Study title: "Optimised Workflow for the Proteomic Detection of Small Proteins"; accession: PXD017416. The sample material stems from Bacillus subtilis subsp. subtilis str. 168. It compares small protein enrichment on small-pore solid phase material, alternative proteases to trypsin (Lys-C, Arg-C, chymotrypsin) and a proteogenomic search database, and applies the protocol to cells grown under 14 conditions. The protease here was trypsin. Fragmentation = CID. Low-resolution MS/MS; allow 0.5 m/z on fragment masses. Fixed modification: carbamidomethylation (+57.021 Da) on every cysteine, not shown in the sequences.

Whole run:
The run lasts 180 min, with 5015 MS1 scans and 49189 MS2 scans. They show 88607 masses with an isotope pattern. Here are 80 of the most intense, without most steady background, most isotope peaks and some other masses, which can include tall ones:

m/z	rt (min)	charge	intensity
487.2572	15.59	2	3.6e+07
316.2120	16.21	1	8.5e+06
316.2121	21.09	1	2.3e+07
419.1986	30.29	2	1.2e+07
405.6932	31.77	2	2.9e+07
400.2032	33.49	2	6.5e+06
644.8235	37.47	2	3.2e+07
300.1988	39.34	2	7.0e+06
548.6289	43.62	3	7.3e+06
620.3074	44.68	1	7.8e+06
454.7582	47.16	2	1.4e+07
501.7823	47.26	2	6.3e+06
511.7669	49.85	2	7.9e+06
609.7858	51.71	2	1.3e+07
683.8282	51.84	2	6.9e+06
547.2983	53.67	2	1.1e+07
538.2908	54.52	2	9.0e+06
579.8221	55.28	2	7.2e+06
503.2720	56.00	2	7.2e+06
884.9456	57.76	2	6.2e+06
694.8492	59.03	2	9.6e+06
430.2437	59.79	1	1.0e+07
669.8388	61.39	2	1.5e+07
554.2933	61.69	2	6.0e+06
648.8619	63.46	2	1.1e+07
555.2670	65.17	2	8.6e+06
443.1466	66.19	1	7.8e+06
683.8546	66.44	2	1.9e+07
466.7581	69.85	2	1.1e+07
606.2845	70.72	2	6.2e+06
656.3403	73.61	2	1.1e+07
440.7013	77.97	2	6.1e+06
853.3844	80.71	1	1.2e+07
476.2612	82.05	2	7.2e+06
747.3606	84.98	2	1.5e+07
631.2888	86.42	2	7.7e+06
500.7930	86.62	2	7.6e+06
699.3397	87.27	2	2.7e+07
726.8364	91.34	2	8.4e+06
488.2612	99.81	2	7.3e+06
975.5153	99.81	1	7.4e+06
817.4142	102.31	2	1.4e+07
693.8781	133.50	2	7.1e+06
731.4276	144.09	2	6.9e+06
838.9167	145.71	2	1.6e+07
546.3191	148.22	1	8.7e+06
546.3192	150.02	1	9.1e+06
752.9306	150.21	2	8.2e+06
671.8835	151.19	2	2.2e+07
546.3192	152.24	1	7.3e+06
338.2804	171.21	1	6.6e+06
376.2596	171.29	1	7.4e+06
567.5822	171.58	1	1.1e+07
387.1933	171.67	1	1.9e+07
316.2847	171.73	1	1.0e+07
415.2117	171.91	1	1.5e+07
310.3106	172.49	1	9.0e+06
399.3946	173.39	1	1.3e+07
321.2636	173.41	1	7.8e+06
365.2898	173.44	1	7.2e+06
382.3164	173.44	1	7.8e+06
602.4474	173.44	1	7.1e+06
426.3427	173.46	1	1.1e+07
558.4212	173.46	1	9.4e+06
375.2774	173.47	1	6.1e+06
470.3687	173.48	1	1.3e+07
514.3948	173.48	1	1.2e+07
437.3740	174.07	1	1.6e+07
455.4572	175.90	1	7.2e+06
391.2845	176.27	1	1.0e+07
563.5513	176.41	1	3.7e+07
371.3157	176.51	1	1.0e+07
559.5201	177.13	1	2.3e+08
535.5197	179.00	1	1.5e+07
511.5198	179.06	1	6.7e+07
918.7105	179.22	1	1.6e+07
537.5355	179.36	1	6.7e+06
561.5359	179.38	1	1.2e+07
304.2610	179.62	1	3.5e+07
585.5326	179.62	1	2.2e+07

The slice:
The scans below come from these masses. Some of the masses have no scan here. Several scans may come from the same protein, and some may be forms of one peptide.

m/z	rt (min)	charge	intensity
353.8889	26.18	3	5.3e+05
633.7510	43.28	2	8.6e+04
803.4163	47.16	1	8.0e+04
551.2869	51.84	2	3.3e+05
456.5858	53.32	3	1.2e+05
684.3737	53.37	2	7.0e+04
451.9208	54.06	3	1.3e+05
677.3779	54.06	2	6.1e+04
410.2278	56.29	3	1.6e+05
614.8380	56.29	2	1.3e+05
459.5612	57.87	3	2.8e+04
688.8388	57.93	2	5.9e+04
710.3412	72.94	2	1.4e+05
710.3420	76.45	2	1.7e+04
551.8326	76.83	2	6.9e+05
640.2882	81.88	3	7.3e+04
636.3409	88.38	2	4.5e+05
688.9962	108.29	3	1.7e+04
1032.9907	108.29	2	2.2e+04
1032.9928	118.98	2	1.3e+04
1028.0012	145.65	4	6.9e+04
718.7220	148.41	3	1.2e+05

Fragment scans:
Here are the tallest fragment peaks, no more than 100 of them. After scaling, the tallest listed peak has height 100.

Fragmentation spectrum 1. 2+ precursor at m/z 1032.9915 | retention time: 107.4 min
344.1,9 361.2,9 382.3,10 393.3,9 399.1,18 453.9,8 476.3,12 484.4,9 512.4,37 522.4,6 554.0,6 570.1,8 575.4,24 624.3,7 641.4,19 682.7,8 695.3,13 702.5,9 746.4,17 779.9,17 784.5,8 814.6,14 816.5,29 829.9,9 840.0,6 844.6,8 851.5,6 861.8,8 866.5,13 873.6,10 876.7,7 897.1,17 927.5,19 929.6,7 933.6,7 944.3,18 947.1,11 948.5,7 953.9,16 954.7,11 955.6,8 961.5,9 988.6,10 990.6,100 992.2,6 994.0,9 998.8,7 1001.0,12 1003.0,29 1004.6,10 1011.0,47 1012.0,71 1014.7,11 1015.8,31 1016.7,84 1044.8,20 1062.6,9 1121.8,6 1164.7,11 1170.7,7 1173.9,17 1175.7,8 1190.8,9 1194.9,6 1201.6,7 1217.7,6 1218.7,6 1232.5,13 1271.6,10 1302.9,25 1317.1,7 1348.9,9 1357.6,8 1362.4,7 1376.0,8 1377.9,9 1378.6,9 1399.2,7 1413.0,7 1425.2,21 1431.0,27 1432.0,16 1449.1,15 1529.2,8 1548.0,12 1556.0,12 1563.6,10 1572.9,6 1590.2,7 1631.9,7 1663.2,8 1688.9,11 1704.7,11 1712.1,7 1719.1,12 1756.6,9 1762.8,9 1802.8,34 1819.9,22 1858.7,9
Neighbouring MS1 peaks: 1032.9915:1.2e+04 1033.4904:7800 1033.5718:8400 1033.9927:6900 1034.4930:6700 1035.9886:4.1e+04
Suggested sequence: [Carbamyl]-NDAYKQEELDQIVDDVK (confidence 90%)
Fragment assignments: 361.2 [y3 +DVK]; 476.3 [y4 +D]; 575.4 [y5 +V]; 816.5 [y7 +QI]; 1044.8 [y9 +LD]; 1173.9 [y10 +E]; 1302.9 [y11 +E]; 1431.0 [y12 +Q]; 861.8 [y14++ +YK]; 897.1 [y15++ +A]; 344.1 [b3 +[Carbamyl]-NDA]; 1377.9 [b11]; 1590.2 [b13 +IV]; 1819.9 [b15 +DD]; 1413.0 [y12-H2O]; 746.4 [b6-NH3]; 1004.6 [b8-NH3]; 1232.5 [b10-NH3]; 1572.9 [b13-NH3]; 1802.8 [b15-NH3]; 1432.0 [y12 isotope]

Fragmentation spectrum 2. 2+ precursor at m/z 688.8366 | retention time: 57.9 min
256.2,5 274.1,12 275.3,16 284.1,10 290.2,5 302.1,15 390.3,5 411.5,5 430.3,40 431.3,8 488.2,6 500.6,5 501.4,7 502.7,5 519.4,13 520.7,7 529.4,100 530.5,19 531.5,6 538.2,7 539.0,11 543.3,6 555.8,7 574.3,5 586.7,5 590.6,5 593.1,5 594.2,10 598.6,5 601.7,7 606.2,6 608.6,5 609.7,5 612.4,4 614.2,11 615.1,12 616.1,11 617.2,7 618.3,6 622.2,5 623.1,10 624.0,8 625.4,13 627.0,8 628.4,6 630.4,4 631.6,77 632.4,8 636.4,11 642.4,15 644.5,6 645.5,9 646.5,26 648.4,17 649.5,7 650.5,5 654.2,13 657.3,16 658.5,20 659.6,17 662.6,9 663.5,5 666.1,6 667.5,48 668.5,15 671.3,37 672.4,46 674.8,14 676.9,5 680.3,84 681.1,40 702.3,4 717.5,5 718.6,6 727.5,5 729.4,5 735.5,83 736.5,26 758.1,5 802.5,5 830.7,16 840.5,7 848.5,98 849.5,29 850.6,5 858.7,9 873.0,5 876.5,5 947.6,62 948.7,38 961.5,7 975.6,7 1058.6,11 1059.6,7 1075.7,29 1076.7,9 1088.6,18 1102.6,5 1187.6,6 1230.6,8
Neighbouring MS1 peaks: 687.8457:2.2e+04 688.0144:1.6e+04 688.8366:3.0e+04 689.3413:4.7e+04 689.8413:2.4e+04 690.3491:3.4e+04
Suggested sequence: DWQVISEEDKK (confidence 99%)
Fragment assignments: 275.3 [y2 +KK]; 390.3 [y3 +D]; 519.4 [y4 +E]; 648.4 [y5 +E]; 735.5 [y6 +S]; 848.5 [y7 +I]; 947.6 [y8 +V]; 1075.7 [y9 +Q]; 631.6 [y10++ +W]; 302.1 [b2 +DW]; 430.3 [b3 +Q]; 529.4 [b4 +V]; 642.4 [b5 +I]; 729.4 [b6 +S]; 1102.6 [b9 +EED]; 1230.6 [b10 +K]; 630.4 [y5-H2O]; 717.5 [y6-H2O]; 1058.6 [y9-NH3]; 284.1 [b2-H2O]; 625.4 [b5-NH3]; 840.5 [b7-H2O]; 274.1 [a2]; 680.3 [p-H2O++]; 431.3 [b3 isotope]; 530.5 [b4 isotope]; 649.5 [y5 isotope]; 736.5 [y6 isotope]; 849.5 [y7 isotope]; 948.7 [y8 isotope]; 1059.6 [y9-NH3 isotope]; 1076.7 [y9 isotope]

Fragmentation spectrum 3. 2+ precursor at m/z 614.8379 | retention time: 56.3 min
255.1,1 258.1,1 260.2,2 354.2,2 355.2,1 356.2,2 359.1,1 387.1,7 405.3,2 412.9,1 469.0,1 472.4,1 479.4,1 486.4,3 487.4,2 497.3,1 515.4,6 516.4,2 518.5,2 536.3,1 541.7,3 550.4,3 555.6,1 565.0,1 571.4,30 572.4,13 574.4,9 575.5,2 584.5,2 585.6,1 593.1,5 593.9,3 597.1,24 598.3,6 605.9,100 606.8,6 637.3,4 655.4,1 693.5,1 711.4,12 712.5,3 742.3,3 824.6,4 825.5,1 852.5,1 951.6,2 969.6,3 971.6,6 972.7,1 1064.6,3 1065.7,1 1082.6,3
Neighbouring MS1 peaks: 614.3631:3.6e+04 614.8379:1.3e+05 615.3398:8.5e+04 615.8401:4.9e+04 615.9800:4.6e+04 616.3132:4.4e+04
Suggested sequence: EQFLHSAGVLK (confidence 99%)
Fragment assignments: 260.2 [y2 +LK]; 574.4 [y6]; 711.4 [y7 +H]; 356.2 [y7++]; 824.6 [y8 +L]; 971.6 [y9 +F]; 486.4 [y9++]; 550.4 [y10++ +Q]; 405.3 [b3 +EQF]; 655.4 [b5 +LH]; 742.3 [b6 +S]; 969.6 [b9 +AGV]; 637.3 [b5-H2O]; 951.6 [b9-H2O]; 1064.6 [b10-H2O]; 605.9 [p-H2O++]; 575.5 [y6 isotope]; 712.5 [y7 isotope]; 825.5 [y8 isotope]; 972.7 [y9 isotope]

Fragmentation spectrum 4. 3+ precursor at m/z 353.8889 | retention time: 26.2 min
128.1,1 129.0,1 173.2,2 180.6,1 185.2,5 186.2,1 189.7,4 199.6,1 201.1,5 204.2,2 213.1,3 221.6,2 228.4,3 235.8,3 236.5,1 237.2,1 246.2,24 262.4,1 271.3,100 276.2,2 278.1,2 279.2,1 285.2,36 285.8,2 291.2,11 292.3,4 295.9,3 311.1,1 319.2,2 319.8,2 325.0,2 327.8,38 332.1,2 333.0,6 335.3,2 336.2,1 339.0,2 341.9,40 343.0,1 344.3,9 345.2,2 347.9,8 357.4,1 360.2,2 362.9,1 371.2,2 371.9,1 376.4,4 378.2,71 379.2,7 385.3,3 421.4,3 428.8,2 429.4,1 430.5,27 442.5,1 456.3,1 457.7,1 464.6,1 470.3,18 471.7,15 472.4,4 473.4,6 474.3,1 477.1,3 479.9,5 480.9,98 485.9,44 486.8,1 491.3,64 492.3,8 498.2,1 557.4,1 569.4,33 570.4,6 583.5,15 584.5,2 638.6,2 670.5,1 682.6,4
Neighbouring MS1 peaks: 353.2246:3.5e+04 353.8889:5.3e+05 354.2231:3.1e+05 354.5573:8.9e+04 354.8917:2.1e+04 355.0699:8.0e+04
Suggested sequence: VTRLVLSSGK (confidence 99%)
Fragment assignments: 291.2 [y3 +SGK]; 378.2 [y4 +S]; 491.3 [y5 +L]; 246.2 [y5++]; 295.9 [y6++ +V]; 430.5 [y8++ +RL]; 480.9 [y9++ +T]; 201.1 [b2 +VT]; 470.3 [b4 +RL]; 569.4 [b5 +V]; 285.2 [b5++]; 682.6 [b6 +L]; 341.9 [b6++]; 385.3 [b7++ +S]; 360.2 [y4-H2O]; 471.7 [y9-H2O++]; 173.2 [a2]; 379.2 [y4 isotope]; 492.3 [y5 isotope]; 570.4 [b5 isotope]

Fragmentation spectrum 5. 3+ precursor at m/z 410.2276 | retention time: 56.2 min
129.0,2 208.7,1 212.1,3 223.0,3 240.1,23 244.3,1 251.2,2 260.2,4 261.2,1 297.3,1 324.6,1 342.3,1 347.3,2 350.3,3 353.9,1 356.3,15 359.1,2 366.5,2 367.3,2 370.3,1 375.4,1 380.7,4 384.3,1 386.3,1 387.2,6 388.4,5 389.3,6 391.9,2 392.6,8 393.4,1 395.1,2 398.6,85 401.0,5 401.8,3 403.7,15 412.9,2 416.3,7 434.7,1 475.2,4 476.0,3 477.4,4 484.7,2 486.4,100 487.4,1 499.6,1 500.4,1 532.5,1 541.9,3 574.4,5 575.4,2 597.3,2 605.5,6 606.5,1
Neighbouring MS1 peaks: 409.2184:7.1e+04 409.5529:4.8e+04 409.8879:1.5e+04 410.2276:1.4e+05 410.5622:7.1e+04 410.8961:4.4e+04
The same neutral mass as scan 3, in a different charge state and at about the same time. The peaks in common include scan 3's y2, y6, y7++ and y9++.
Suggested sequence: EQFLHSAGVLK (confidence 99%)
Fragment assignments: 260.2 [y2 +LK]; 416.3 [y4 +GV]; 574.4 [y6 +SA]; 356.3 [y7++ +H]; 412.9 [y8++ +L]; 486.4 [y9++ +F]; 403.7 [y8-H2O++]; 240.1 [b2-H2O]; 387.2 [b3-H2O]; 575.4 [y6 isotope]

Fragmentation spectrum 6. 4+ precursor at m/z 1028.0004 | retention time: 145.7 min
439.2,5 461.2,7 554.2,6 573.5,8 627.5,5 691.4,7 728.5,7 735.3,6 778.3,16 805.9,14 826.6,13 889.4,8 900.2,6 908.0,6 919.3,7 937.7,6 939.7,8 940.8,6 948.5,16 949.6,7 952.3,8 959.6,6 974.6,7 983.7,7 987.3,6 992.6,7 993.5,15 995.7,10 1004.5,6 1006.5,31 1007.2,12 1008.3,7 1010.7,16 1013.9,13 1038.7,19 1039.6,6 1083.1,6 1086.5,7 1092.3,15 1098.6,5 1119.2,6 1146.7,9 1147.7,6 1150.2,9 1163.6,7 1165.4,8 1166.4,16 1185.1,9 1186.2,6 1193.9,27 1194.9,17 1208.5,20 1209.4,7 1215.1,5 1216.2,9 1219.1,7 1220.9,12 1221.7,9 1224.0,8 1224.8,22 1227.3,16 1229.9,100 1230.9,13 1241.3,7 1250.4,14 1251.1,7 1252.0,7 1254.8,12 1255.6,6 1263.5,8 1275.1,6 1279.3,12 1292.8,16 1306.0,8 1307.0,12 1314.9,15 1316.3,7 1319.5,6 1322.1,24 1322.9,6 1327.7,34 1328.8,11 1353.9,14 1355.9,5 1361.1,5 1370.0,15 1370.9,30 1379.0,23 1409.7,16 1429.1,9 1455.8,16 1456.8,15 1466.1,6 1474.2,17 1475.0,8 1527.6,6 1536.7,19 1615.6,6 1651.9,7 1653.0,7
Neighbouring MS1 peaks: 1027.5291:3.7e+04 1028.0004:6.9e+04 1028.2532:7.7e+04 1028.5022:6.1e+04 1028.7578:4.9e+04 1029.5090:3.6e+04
Suggested sequence: [Carbamyl]-SLLRNPNTVSEVQELSESRFQPVYEQSGLSHDYEK (confidence 70%)
Fragment assignments: 439.2 [y3 +YEK]; 554.2 [y4 +D]; 691.4 [y5 +H]; 778.3 [y6 +S]; 948.5 [y8 +GL]; 1163.6 [y10 +QS]; 1292.8 [y11 +E]; 1455.8 [y12 +Y]; 1651.9 [y14 +PV]; 826.6 [y14++]; 1150.2 [y19++]; 1193.9 [y20++ +S]; 1250.4 [y21++ +L]; 1314.9 [y22++ +E]; 1379.0 [y23++ +Q]; 995.7 [y25+++ +EV]; 627.5 [b5]; 939.7 [b8 +PNT]; 1038.7 [b9 +V]; 1254.8 [b11 +SE]; 1353.9 [b12 +V]; 1092.3 [b19++]; 1229.9 [b21++ +FQ]; 1327.7 [b23++ +PV]; 1409.7 [b24++ +Y]; 1474.2 [b25++ +E]; 1146.7 [y10-NH3]; 1220.9 [b21-H2O++]; 1010.7 [a9]; 1536.7 [y26++ or y13-H2O]; 940.8 [b8 isotope]; 949.6 [y8 isotope]; 1039.6 [b9 isotope]; 1147.7 [y10-NH3 isotope]; 1255.6 [b11 isotope]; 1456.8 [y12 isotope]; 1653.0 [y14 isotope]

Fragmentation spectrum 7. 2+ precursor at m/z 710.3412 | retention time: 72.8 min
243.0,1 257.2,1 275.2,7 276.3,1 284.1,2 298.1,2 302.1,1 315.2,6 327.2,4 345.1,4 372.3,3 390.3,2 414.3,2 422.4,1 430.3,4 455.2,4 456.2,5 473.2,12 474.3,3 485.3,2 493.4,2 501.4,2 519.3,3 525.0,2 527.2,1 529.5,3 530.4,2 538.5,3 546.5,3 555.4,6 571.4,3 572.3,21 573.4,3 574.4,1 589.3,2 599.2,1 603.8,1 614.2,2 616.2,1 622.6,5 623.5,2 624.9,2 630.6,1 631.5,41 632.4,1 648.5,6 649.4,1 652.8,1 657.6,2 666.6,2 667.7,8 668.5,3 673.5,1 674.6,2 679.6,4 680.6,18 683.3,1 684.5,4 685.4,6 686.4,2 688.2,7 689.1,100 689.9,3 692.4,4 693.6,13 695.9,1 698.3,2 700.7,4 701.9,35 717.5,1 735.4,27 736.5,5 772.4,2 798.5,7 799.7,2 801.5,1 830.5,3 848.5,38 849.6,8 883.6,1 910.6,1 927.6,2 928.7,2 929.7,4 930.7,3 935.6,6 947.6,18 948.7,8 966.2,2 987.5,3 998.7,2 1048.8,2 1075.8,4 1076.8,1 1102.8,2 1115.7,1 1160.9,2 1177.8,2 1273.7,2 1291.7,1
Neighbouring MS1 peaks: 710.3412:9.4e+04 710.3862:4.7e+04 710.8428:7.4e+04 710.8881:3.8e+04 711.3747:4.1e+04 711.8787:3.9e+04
Relative to scan 2, this peptide measures about 43.01 Da heavier. Shared peaks include scan 2's y2, y4, y5, y6, y7, y8, y9 and y10++. Moved by the same mass: scan 2's b2 to 345.1, b3 to 473.2, b4 to 572.3, b5 to 685.4, b10 to 1273.7.
Suggested sequence: [Carbamyl]-DWQVISEEDKK (confidence 75%)
Fragment assignments: 275.2 [y2 +KK]; 519.3 [y4 +ED]; 648.5 [y5 +E]; 735.4 [y6 +S]; 848.5 [y7 +I]; 947.6 [y8 +V]; 1075.8 [y9 +Q]; 538.5 [y9++]; 631.5 [y10++ +W]; 345.1 [b2 +[Carbamyl]-DW]; 473.2 [b3 +Q]; 572.3 [b4 +V]; 685.4 [b5 +I]; 1273.7 [b10]; 372.3 [y3-H2O]; 501.4 [y4-H2O]; 830.5 [y7-H2O]; 929.7 [y8-H2O]; 327.2 [b2-H2O]; 455.2 [b3-H2O]; 456.2 [b3-NH3]; 555.4 [b4-NH3]; 573.4 [b4 isotope]; 649.4 [y5 isotope]; 686.4 [b5 isotope]; 736.5 [y6 isotope]; 849.6 [y7 isotope]; 930.7 [y8-H2O isotope]; 948.7 [y8 isotope]; 1076.8 [y9 isotope]

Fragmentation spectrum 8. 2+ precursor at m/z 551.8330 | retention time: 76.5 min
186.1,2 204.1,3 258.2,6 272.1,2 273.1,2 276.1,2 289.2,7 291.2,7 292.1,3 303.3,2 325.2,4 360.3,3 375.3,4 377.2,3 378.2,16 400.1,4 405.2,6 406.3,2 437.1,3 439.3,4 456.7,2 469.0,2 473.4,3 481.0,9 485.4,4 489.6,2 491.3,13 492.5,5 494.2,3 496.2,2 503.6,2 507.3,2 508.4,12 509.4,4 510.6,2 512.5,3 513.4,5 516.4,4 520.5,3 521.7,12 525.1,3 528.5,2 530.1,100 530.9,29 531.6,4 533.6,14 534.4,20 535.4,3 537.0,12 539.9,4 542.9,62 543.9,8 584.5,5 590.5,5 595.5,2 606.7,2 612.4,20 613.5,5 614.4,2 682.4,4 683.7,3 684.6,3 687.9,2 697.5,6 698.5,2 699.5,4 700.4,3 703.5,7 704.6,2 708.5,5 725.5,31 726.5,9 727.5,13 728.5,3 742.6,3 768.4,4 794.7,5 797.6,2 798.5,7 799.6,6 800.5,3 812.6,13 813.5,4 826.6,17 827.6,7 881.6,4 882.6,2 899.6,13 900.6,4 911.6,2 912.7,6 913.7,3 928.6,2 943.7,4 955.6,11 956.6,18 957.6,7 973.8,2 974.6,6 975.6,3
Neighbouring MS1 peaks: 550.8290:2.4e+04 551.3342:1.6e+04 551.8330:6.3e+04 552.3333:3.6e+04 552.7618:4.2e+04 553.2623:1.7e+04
Against scan 4, the neutral mass is about 43.01 Da heavier. Recurring here: that scan's y3, y4, y5 and y9++. Shifted by that mass: scan 4's b4 to 513.4, b5 to 612.4, b6 to 725.5.
Suggested sequence: [Carbamyl]-VTRLVLSSGK (confidence 85%)
Fragment assignments: 204.1 [y2 +GK]; 291.2 [y3 +S]; 378.2 [y4 +S]; 491.3 [y5 +L]; 703.5 [y7 +LV]; 481.0 [y9++ +TR]; 513.4 [b4]; 612.4 [b5 +V]; 725.5 [b6 +L]; 812.6 [b7 +S]; 899.6 [b8 +S]; 956.6 [b9 +G]; 186.1 [y2-H2O]; 473.4 [y5-H2O]; 496.2 [b4-NH3]; 708.5 [b6-NH3]; 881.6 [b8-H2O]; 485.4 [a4]; 542.9 [p-H2O++]; 613.5 [b5 isotope]; 704.6 [y7 isotope]; 726.5 [b6 isotope]; 813.5 [b7 isotope]; 900.6 [b8 isotope]; 957.6 [b9 isotope]

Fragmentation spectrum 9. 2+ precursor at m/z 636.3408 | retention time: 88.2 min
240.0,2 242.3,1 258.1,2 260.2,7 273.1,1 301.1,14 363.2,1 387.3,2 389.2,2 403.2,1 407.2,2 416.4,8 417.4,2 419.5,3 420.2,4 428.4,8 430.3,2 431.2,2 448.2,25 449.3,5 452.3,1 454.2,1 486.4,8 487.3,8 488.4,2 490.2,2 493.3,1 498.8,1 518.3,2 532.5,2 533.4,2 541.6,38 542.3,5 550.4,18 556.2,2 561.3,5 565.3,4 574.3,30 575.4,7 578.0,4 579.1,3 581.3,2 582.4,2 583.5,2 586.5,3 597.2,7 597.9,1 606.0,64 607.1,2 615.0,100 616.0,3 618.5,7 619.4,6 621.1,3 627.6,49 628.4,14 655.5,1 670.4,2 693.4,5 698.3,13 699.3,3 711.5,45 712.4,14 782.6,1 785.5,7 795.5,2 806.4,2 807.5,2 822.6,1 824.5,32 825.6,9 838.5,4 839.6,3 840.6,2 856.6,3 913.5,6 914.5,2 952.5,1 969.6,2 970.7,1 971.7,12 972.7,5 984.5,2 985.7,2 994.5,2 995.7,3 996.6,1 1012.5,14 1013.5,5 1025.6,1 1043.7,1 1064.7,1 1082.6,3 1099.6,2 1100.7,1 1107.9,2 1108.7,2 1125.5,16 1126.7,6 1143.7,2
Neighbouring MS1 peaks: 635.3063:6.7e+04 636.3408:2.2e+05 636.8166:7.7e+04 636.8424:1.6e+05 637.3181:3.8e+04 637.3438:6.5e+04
Relative to scan 3, this peptide measures about 43.01 Da heavier. Shared peaks include that scan's y2, y6, y7, y8, y9, y9++ and y10++. Shifted by that mass: scan 3's b3 to 448.2, b5 to 698.3, b6 to 785.5, b9 to 1012.5.
Suggested sequence: [Carbamyl]-EQFLHSAGVLK (confidence 90%)
Fragment assignments: 260.2 [y2 +LK]; 416.4 [y4 +GV]; 574.3 [y6 +SA]; 711.5 [y7 +H]; 824.5 [y8 +L]; 971.7 [y9 +F]; 486.4 [y9++]; 1099.6 [y10 +Q]; 550.4 [y10++]; 301.1 [b2 +[Carbamyl]-EQ]; 448.2 [b3 +F]; 561.3 [b4 +L]; 698.3 [b5 +H]; 785.5 [b6 +S]; 913.5 [b8 +AG]; 1012.5 [b9 +V]; 1125.5 [b10 +L]; 693.4 [y7-H2O]; 806.4 [y8-H2O]; 1082.6 [y10-NH3]; 541.6 [y10-H2O++]; 431.2 [b3-NH3]; 838.5 [b7-H2O]; 420.2 [a3]; 627.6 [p-H2O++]; 417.4 [y4 isotope]; 449.3 [b3 isotope]; 575.4 [y6 isotope]; 699.3 [b5 isotope]; 712.4 [y7 isotope]; 825.6 [y8 isotope]; 914.5 [b8 isotope]; 972.7 [y9 isotope]; 1013.5 [b9 isotope]; 1100.7 [y10 isotope]; 1126.7 [b10 isotope]

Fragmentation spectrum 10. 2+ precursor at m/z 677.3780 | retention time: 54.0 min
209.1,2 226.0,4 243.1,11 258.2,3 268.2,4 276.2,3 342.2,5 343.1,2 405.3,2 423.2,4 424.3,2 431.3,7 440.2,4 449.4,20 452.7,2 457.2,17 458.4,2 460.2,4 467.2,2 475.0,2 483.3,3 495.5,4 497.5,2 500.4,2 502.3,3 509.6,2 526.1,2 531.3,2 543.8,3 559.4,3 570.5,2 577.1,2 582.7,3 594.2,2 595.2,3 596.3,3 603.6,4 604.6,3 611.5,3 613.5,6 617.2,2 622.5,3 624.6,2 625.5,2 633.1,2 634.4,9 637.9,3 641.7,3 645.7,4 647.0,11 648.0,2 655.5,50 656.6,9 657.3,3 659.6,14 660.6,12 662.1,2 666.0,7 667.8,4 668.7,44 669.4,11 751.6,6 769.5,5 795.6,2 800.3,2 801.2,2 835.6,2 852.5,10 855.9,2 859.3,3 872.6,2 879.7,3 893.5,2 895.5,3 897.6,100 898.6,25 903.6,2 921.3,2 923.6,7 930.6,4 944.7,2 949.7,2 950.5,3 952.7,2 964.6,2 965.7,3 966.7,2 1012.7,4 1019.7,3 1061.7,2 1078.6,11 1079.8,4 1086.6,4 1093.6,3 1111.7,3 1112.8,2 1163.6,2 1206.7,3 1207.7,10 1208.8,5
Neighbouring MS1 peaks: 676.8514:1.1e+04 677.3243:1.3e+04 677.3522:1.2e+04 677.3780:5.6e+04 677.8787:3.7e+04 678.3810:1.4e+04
Suggested sequence: NQVDPRLAALEK (confidence 99%)
Fragment assignments: 276.2 [y2 +EK]; 460.2 [y4 +AL]; 897.6 [y8]; 449.4 [y8++]; 1111.7 [y10 +VD]; 243.1 [b2 +NQ]; 342.2 [b3 +V]; 457.2 [b4 +D]; 1078.6 [b10]; 1207.7 [b11 +E]; 258.2 [y2-H2O]; 1093.6 [y10-H2O]; 440.2 [b4-NH3]; 668.7 [p-H2O++]; 458.4 [b4 isotope]; 898.6 [y8 isotope]; 1079.8 [b10 isotope]; 1112.8 [y10 isotope]; 1208.8 [b11 isotope]

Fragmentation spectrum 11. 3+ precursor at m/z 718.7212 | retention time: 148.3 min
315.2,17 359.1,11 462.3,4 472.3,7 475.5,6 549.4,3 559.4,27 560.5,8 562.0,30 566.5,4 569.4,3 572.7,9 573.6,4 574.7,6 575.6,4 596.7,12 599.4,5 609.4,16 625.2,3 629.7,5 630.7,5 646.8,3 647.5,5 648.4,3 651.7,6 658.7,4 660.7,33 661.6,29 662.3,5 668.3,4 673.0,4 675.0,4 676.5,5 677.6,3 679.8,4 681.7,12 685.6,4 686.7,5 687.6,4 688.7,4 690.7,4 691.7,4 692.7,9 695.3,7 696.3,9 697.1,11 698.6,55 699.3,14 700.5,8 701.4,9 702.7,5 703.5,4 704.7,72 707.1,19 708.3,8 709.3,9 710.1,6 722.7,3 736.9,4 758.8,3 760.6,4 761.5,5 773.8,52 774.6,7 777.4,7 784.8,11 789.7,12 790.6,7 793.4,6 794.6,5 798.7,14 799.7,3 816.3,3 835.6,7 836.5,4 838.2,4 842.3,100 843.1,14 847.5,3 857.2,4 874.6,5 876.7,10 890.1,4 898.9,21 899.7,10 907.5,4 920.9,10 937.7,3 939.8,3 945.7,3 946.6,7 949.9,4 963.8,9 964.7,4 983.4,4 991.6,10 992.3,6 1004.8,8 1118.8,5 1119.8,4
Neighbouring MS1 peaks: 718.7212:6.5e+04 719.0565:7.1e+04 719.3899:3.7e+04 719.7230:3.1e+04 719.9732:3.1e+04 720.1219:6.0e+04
Suggested sequence: [Carbamyl]-EWLHIARIEQLYPFPAK (confidence 85%)
Fragment assignments: 315.2 [y3 +PAK]; 462.3 [y4 +F]; 559.4 [y5 +P]; 835.6 [y7 +LY]; 963.8 [y8 +Q]; 681.7 [y11++ +RIE]; 773.8 [y13++ +IA]; 842.3 [y14++ +H]; 562.0 [y14+++]; 898.9 [y15++ +L]; 991.6 [y16++ +W]; 359.1 [b2 +[Carbamyl]-EW]; 472.3 [b3 +L]; 609.4 [b4 +H]; 793.4 [b6 +IA]; 596.7 [b9++ +RIE]; 660.7 [b10++ +Q]; 798.7 [b12++ +LY]; 920.9 [b14++ +PF]; 1004.8 [b16++ +PA]; 789.7 [b12-H2O++]; 560.5 [y5 isotope]; 836.5 [y7 isotope]; 964.7 [y8 isotope]

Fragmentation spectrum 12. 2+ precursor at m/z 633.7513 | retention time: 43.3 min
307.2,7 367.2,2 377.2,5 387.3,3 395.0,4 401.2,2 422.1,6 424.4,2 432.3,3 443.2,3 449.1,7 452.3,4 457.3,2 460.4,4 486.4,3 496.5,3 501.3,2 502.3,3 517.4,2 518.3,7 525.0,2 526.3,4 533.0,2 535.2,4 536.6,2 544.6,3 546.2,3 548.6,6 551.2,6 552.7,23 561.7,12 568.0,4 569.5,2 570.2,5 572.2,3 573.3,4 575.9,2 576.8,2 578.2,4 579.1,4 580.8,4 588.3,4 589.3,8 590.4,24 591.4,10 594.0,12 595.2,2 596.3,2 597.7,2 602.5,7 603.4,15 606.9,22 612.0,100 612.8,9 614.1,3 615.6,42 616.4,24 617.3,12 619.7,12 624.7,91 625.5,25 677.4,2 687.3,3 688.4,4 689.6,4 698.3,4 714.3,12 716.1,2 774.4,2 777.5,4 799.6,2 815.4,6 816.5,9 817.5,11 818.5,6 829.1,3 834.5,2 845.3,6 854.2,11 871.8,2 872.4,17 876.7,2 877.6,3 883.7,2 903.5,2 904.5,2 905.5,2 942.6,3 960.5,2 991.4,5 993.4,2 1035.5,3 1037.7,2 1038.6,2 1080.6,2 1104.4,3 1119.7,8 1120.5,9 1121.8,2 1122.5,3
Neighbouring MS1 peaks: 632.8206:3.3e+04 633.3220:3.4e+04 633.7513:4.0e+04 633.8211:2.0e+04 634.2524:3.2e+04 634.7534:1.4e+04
Suggested sequence: [Carbamyl]-TSYGTYEDCK (confidence 90%)
Fragment assignments: 307.2 [y2 +CK]; 422.1 [y3 +D]; 551.2 [y4 +E]; 714.3 [y5 +Y]; 815.4 [y6 +T]; 872.4 [y7 +G]; 1035.5 [y8 +Y]; 1122.5 [y9 +S]; 561.7 [y9++]; 452.3 [b4]; 845.3 [b7 +TYE]; 1120.5 [b9 +DC]; 552.7 [y9-H2O++]; 377.2 [b3-H2O]; 535.2 [b5-H2O]; 698.3 [b6-H2O]; 367.2 [a3]; 817.5 [a7]; 624.7 [p-H2O++]

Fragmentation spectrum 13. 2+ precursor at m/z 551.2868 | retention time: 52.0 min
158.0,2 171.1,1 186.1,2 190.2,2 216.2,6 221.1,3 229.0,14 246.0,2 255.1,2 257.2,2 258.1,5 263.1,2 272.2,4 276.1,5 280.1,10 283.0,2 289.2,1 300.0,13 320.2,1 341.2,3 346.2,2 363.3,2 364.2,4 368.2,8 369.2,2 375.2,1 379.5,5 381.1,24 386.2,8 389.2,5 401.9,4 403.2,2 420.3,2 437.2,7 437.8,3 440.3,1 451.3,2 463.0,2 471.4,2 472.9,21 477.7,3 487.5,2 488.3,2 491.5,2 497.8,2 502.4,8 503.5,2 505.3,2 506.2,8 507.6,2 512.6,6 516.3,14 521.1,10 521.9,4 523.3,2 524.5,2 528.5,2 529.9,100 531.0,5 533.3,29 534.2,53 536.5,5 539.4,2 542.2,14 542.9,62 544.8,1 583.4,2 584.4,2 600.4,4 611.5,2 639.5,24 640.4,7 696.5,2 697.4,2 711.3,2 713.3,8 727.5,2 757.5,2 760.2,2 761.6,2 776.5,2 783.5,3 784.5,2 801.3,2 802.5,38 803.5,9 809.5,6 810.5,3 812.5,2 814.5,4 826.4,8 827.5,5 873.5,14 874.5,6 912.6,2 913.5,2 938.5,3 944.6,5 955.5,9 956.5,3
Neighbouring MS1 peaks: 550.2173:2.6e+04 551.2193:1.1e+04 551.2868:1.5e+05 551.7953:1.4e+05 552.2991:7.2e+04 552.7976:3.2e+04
Suggested sequence: [Carbamyl]-NAAYHIIEK (confidence 85%)
Fragment assignments: 276.1 [y2 +EK]; 389.2 [y3 +I]; 502.4 [y4 +I]; 639.5 [y5 +H]; 802.5 [y6 +Y]; 401.9 [y6++]; 873.5 [y7 +A]; 944.6 [y8 +A]; 472.9 [y8++]; 229.0 [b2 +[Carbamyl]-NA]; 300.0 [b3 +A]; 600.4 [b5 +YH]; 713.3 [b6 +I]; 826.4 [b7 +I]; 955.5 [b8 +E]; 258.1 [y2-H2O]; 809.5 [b7-NH3]; 938.5 [b8-NH3]; 272.2 [a3]; 542.2 [p-H2O++]; 503.5 [y4 isotope]; 640.4 [y5 isotope]; 803.5 [y6 isotope]; 810.5 [b7-NH3 isotope]; 827.5 [b7 isotope]; 874.5 [y7 isotope]; 956.5 [b8 isotope]

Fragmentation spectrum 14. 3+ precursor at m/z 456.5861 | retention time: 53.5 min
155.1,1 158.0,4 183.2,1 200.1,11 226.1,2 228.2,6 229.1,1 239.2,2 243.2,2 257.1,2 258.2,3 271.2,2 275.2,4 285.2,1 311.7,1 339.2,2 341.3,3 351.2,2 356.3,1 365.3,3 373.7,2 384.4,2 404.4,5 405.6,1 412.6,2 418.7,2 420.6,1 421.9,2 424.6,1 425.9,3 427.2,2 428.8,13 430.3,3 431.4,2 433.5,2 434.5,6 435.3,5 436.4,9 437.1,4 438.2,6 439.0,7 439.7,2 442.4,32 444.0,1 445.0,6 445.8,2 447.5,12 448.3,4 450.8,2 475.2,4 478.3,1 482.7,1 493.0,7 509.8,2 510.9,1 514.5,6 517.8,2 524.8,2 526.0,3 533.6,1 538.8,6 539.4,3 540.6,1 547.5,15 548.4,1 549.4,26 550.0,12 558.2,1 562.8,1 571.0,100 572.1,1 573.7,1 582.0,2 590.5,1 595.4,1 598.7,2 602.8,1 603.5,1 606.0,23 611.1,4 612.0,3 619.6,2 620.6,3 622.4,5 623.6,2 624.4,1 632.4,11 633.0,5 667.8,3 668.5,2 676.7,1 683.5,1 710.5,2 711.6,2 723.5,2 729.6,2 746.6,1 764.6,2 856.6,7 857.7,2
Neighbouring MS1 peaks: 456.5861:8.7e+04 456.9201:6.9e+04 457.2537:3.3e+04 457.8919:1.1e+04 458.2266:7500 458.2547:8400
Suggested sequence: [Carbamyl]-NILKPHFAEQK (confidence 85%)
Fragment assignments: 275.2 [y2 +QK]; 404.4 [y3 +E]; 475.2 [y4 +A]; 622.4 [y5 +F]; 856.6 [y7 +PH]; 428.8 [y7++]; 493.0 [y8++ +K]; 549.4 [y9++ +L]; 606.0 [y10++ +I]; 447.5 [b7++]; 547.5 [b9++ +AE]; 623.6 [y5 isotope]; 857.7 [y7 isotope]

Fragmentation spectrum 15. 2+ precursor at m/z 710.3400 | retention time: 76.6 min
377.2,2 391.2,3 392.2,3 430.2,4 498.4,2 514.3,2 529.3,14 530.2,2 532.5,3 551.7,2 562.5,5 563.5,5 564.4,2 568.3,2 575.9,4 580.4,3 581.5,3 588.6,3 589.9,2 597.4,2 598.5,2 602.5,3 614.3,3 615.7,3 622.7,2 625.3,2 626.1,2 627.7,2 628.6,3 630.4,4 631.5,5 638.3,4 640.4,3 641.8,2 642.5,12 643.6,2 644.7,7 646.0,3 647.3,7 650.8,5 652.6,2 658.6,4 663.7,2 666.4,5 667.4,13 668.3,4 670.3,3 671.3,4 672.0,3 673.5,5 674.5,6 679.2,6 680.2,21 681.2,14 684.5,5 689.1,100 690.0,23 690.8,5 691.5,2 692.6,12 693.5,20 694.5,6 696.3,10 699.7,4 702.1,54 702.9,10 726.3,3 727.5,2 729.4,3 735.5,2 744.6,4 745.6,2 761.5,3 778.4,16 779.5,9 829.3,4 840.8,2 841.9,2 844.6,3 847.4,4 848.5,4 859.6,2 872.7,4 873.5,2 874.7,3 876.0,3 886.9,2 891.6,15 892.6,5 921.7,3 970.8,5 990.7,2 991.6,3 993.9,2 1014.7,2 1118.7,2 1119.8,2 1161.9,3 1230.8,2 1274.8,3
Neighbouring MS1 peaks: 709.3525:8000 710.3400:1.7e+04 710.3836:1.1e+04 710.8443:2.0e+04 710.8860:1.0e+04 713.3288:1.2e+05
Suggested sequence: not identified

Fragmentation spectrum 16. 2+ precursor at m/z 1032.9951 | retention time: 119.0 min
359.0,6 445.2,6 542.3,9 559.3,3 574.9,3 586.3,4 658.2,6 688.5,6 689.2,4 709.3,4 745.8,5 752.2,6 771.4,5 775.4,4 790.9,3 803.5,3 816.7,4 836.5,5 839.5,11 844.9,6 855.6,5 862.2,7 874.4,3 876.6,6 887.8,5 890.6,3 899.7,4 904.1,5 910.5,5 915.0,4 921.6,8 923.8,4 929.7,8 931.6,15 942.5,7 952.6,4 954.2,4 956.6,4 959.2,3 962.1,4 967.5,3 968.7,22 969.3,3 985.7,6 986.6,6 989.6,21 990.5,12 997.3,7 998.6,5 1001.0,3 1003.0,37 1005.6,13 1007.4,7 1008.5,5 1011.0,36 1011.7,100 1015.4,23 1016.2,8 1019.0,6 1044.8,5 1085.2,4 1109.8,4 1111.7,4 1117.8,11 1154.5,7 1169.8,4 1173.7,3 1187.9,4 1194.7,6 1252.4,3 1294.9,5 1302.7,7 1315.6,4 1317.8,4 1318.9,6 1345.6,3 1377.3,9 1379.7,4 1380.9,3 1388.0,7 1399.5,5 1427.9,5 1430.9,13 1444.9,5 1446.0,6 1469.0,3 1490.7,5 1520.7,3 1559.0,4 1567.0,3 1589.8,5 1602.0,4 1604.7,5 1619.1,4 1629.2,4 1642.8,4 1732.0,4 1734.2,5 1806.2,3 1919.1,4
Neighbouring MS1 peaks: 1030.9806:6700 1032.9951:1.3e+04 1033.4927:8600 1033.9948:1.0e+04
Same precursor as scan 1, but 12 min later. The peaks in common include scan 1's b13, y9, y10, y11 and y12.
Suggested sequence: [Carbamyl]-NDAYKQEELDQIVDDVK (confidence 85%) / NDAYK[Carbamyl]QEELDQIVDDVK (confidence 5%)
Fragment assignments for the first candidate: 688.5 [y6]; 931.6 [y8 +DQ]; 1044.8 [y9 +L]; 1173.7 [y10 +E]; 1302.7 [y11 +E]; 1430.9 [y12 +Q]; 1559.0 [y13 +K]; 1490.7 [b12]; 1589.8 [b13 +V]; 1919.1 [b16 +DDV]; 874.4 [b7-H2O]; 1117.8 [b9-NH3]

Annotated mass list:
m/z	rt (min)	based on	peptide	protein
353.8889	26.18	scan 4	VTRLVLSSGK	odhA
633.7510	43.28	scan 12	[Carbamyl]-TSYGTYEDCK	ldh
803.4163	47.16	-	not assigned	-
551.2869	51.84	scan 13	[Carbamyl]-NAAYHIIEK	ldh
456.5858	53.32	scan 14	[Carbamyl]-NILKPHFAEQK	ldh
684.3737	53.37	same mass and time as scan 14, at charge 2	[Carbamyl]-NILKPHFAEQK	ldh
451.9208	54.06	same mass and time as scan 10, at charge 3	NQVDPRLAALEK	ylbN
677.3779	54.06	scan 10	NQVDPRLAALEK	ylbN
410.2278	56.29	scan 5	EQFLHSAGVLK	ldh
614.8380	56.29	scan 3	EQFLHSAGVLK	ldh
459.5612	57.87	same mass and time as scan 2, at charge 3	DWQVISEEDKK	ylbN
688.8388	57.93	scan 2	DWQVISEEDKK	ylbN
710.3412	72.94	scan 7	[Carbamyl]-DWQVISEEDKK (uncertain)	ylbN, if the peptide is right
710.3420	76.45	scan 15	not assigned	-
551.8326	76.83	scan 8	[Carbamyl]-VTRLVLSSGK	odhA
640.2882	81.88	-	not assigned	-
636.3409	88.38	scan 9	[Carbamyl]-EQFLHSAGVLK	ldh
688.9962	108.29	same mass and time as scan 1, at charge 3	[Carbamyl]-NDAYKQEELDQIVDDVK	ldh
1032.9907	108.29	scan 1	[Carbamyl]-NDAYKQEELDQIVDDVK	ldh
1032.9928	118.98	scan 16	[Carbamyl]-NDAYKQEELDQIVDDVK (site uncertain)	ldh
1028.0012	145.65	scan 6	[Carbamyl]-SLLRNPNTVSEVQELSESRFQPVYEQSGLSHDYEK (uncertain)	odhA, if the peptide is right
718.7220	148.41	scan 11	[Carbamyl]-EWLHIARIEQLYPFPAK	odhA

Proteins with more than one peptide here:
- Scans 1, 3, 5, 9, 12, 13, 14 and 16: 5 peptides of L-lactate dehydrogenase (ldh, P13714). These scans cover residues 63-72, 203-228 and 297-318 of its 320 residues.
- Scans 2 and 10: 2 peptides of Uncharacterized protein YlbN (ylbN, O34445). These scans cover residues 142-164 of its 172 residues. Scan 7 may belong here too.
- Scans 4, 8 and 11: 2 peptides of 2-oxoglutarate dehydrogenase E1 component (odhA, P23129). These scans cover residues 822-831 and 848-864 of its 944 residues. Scan 6 may belong here too.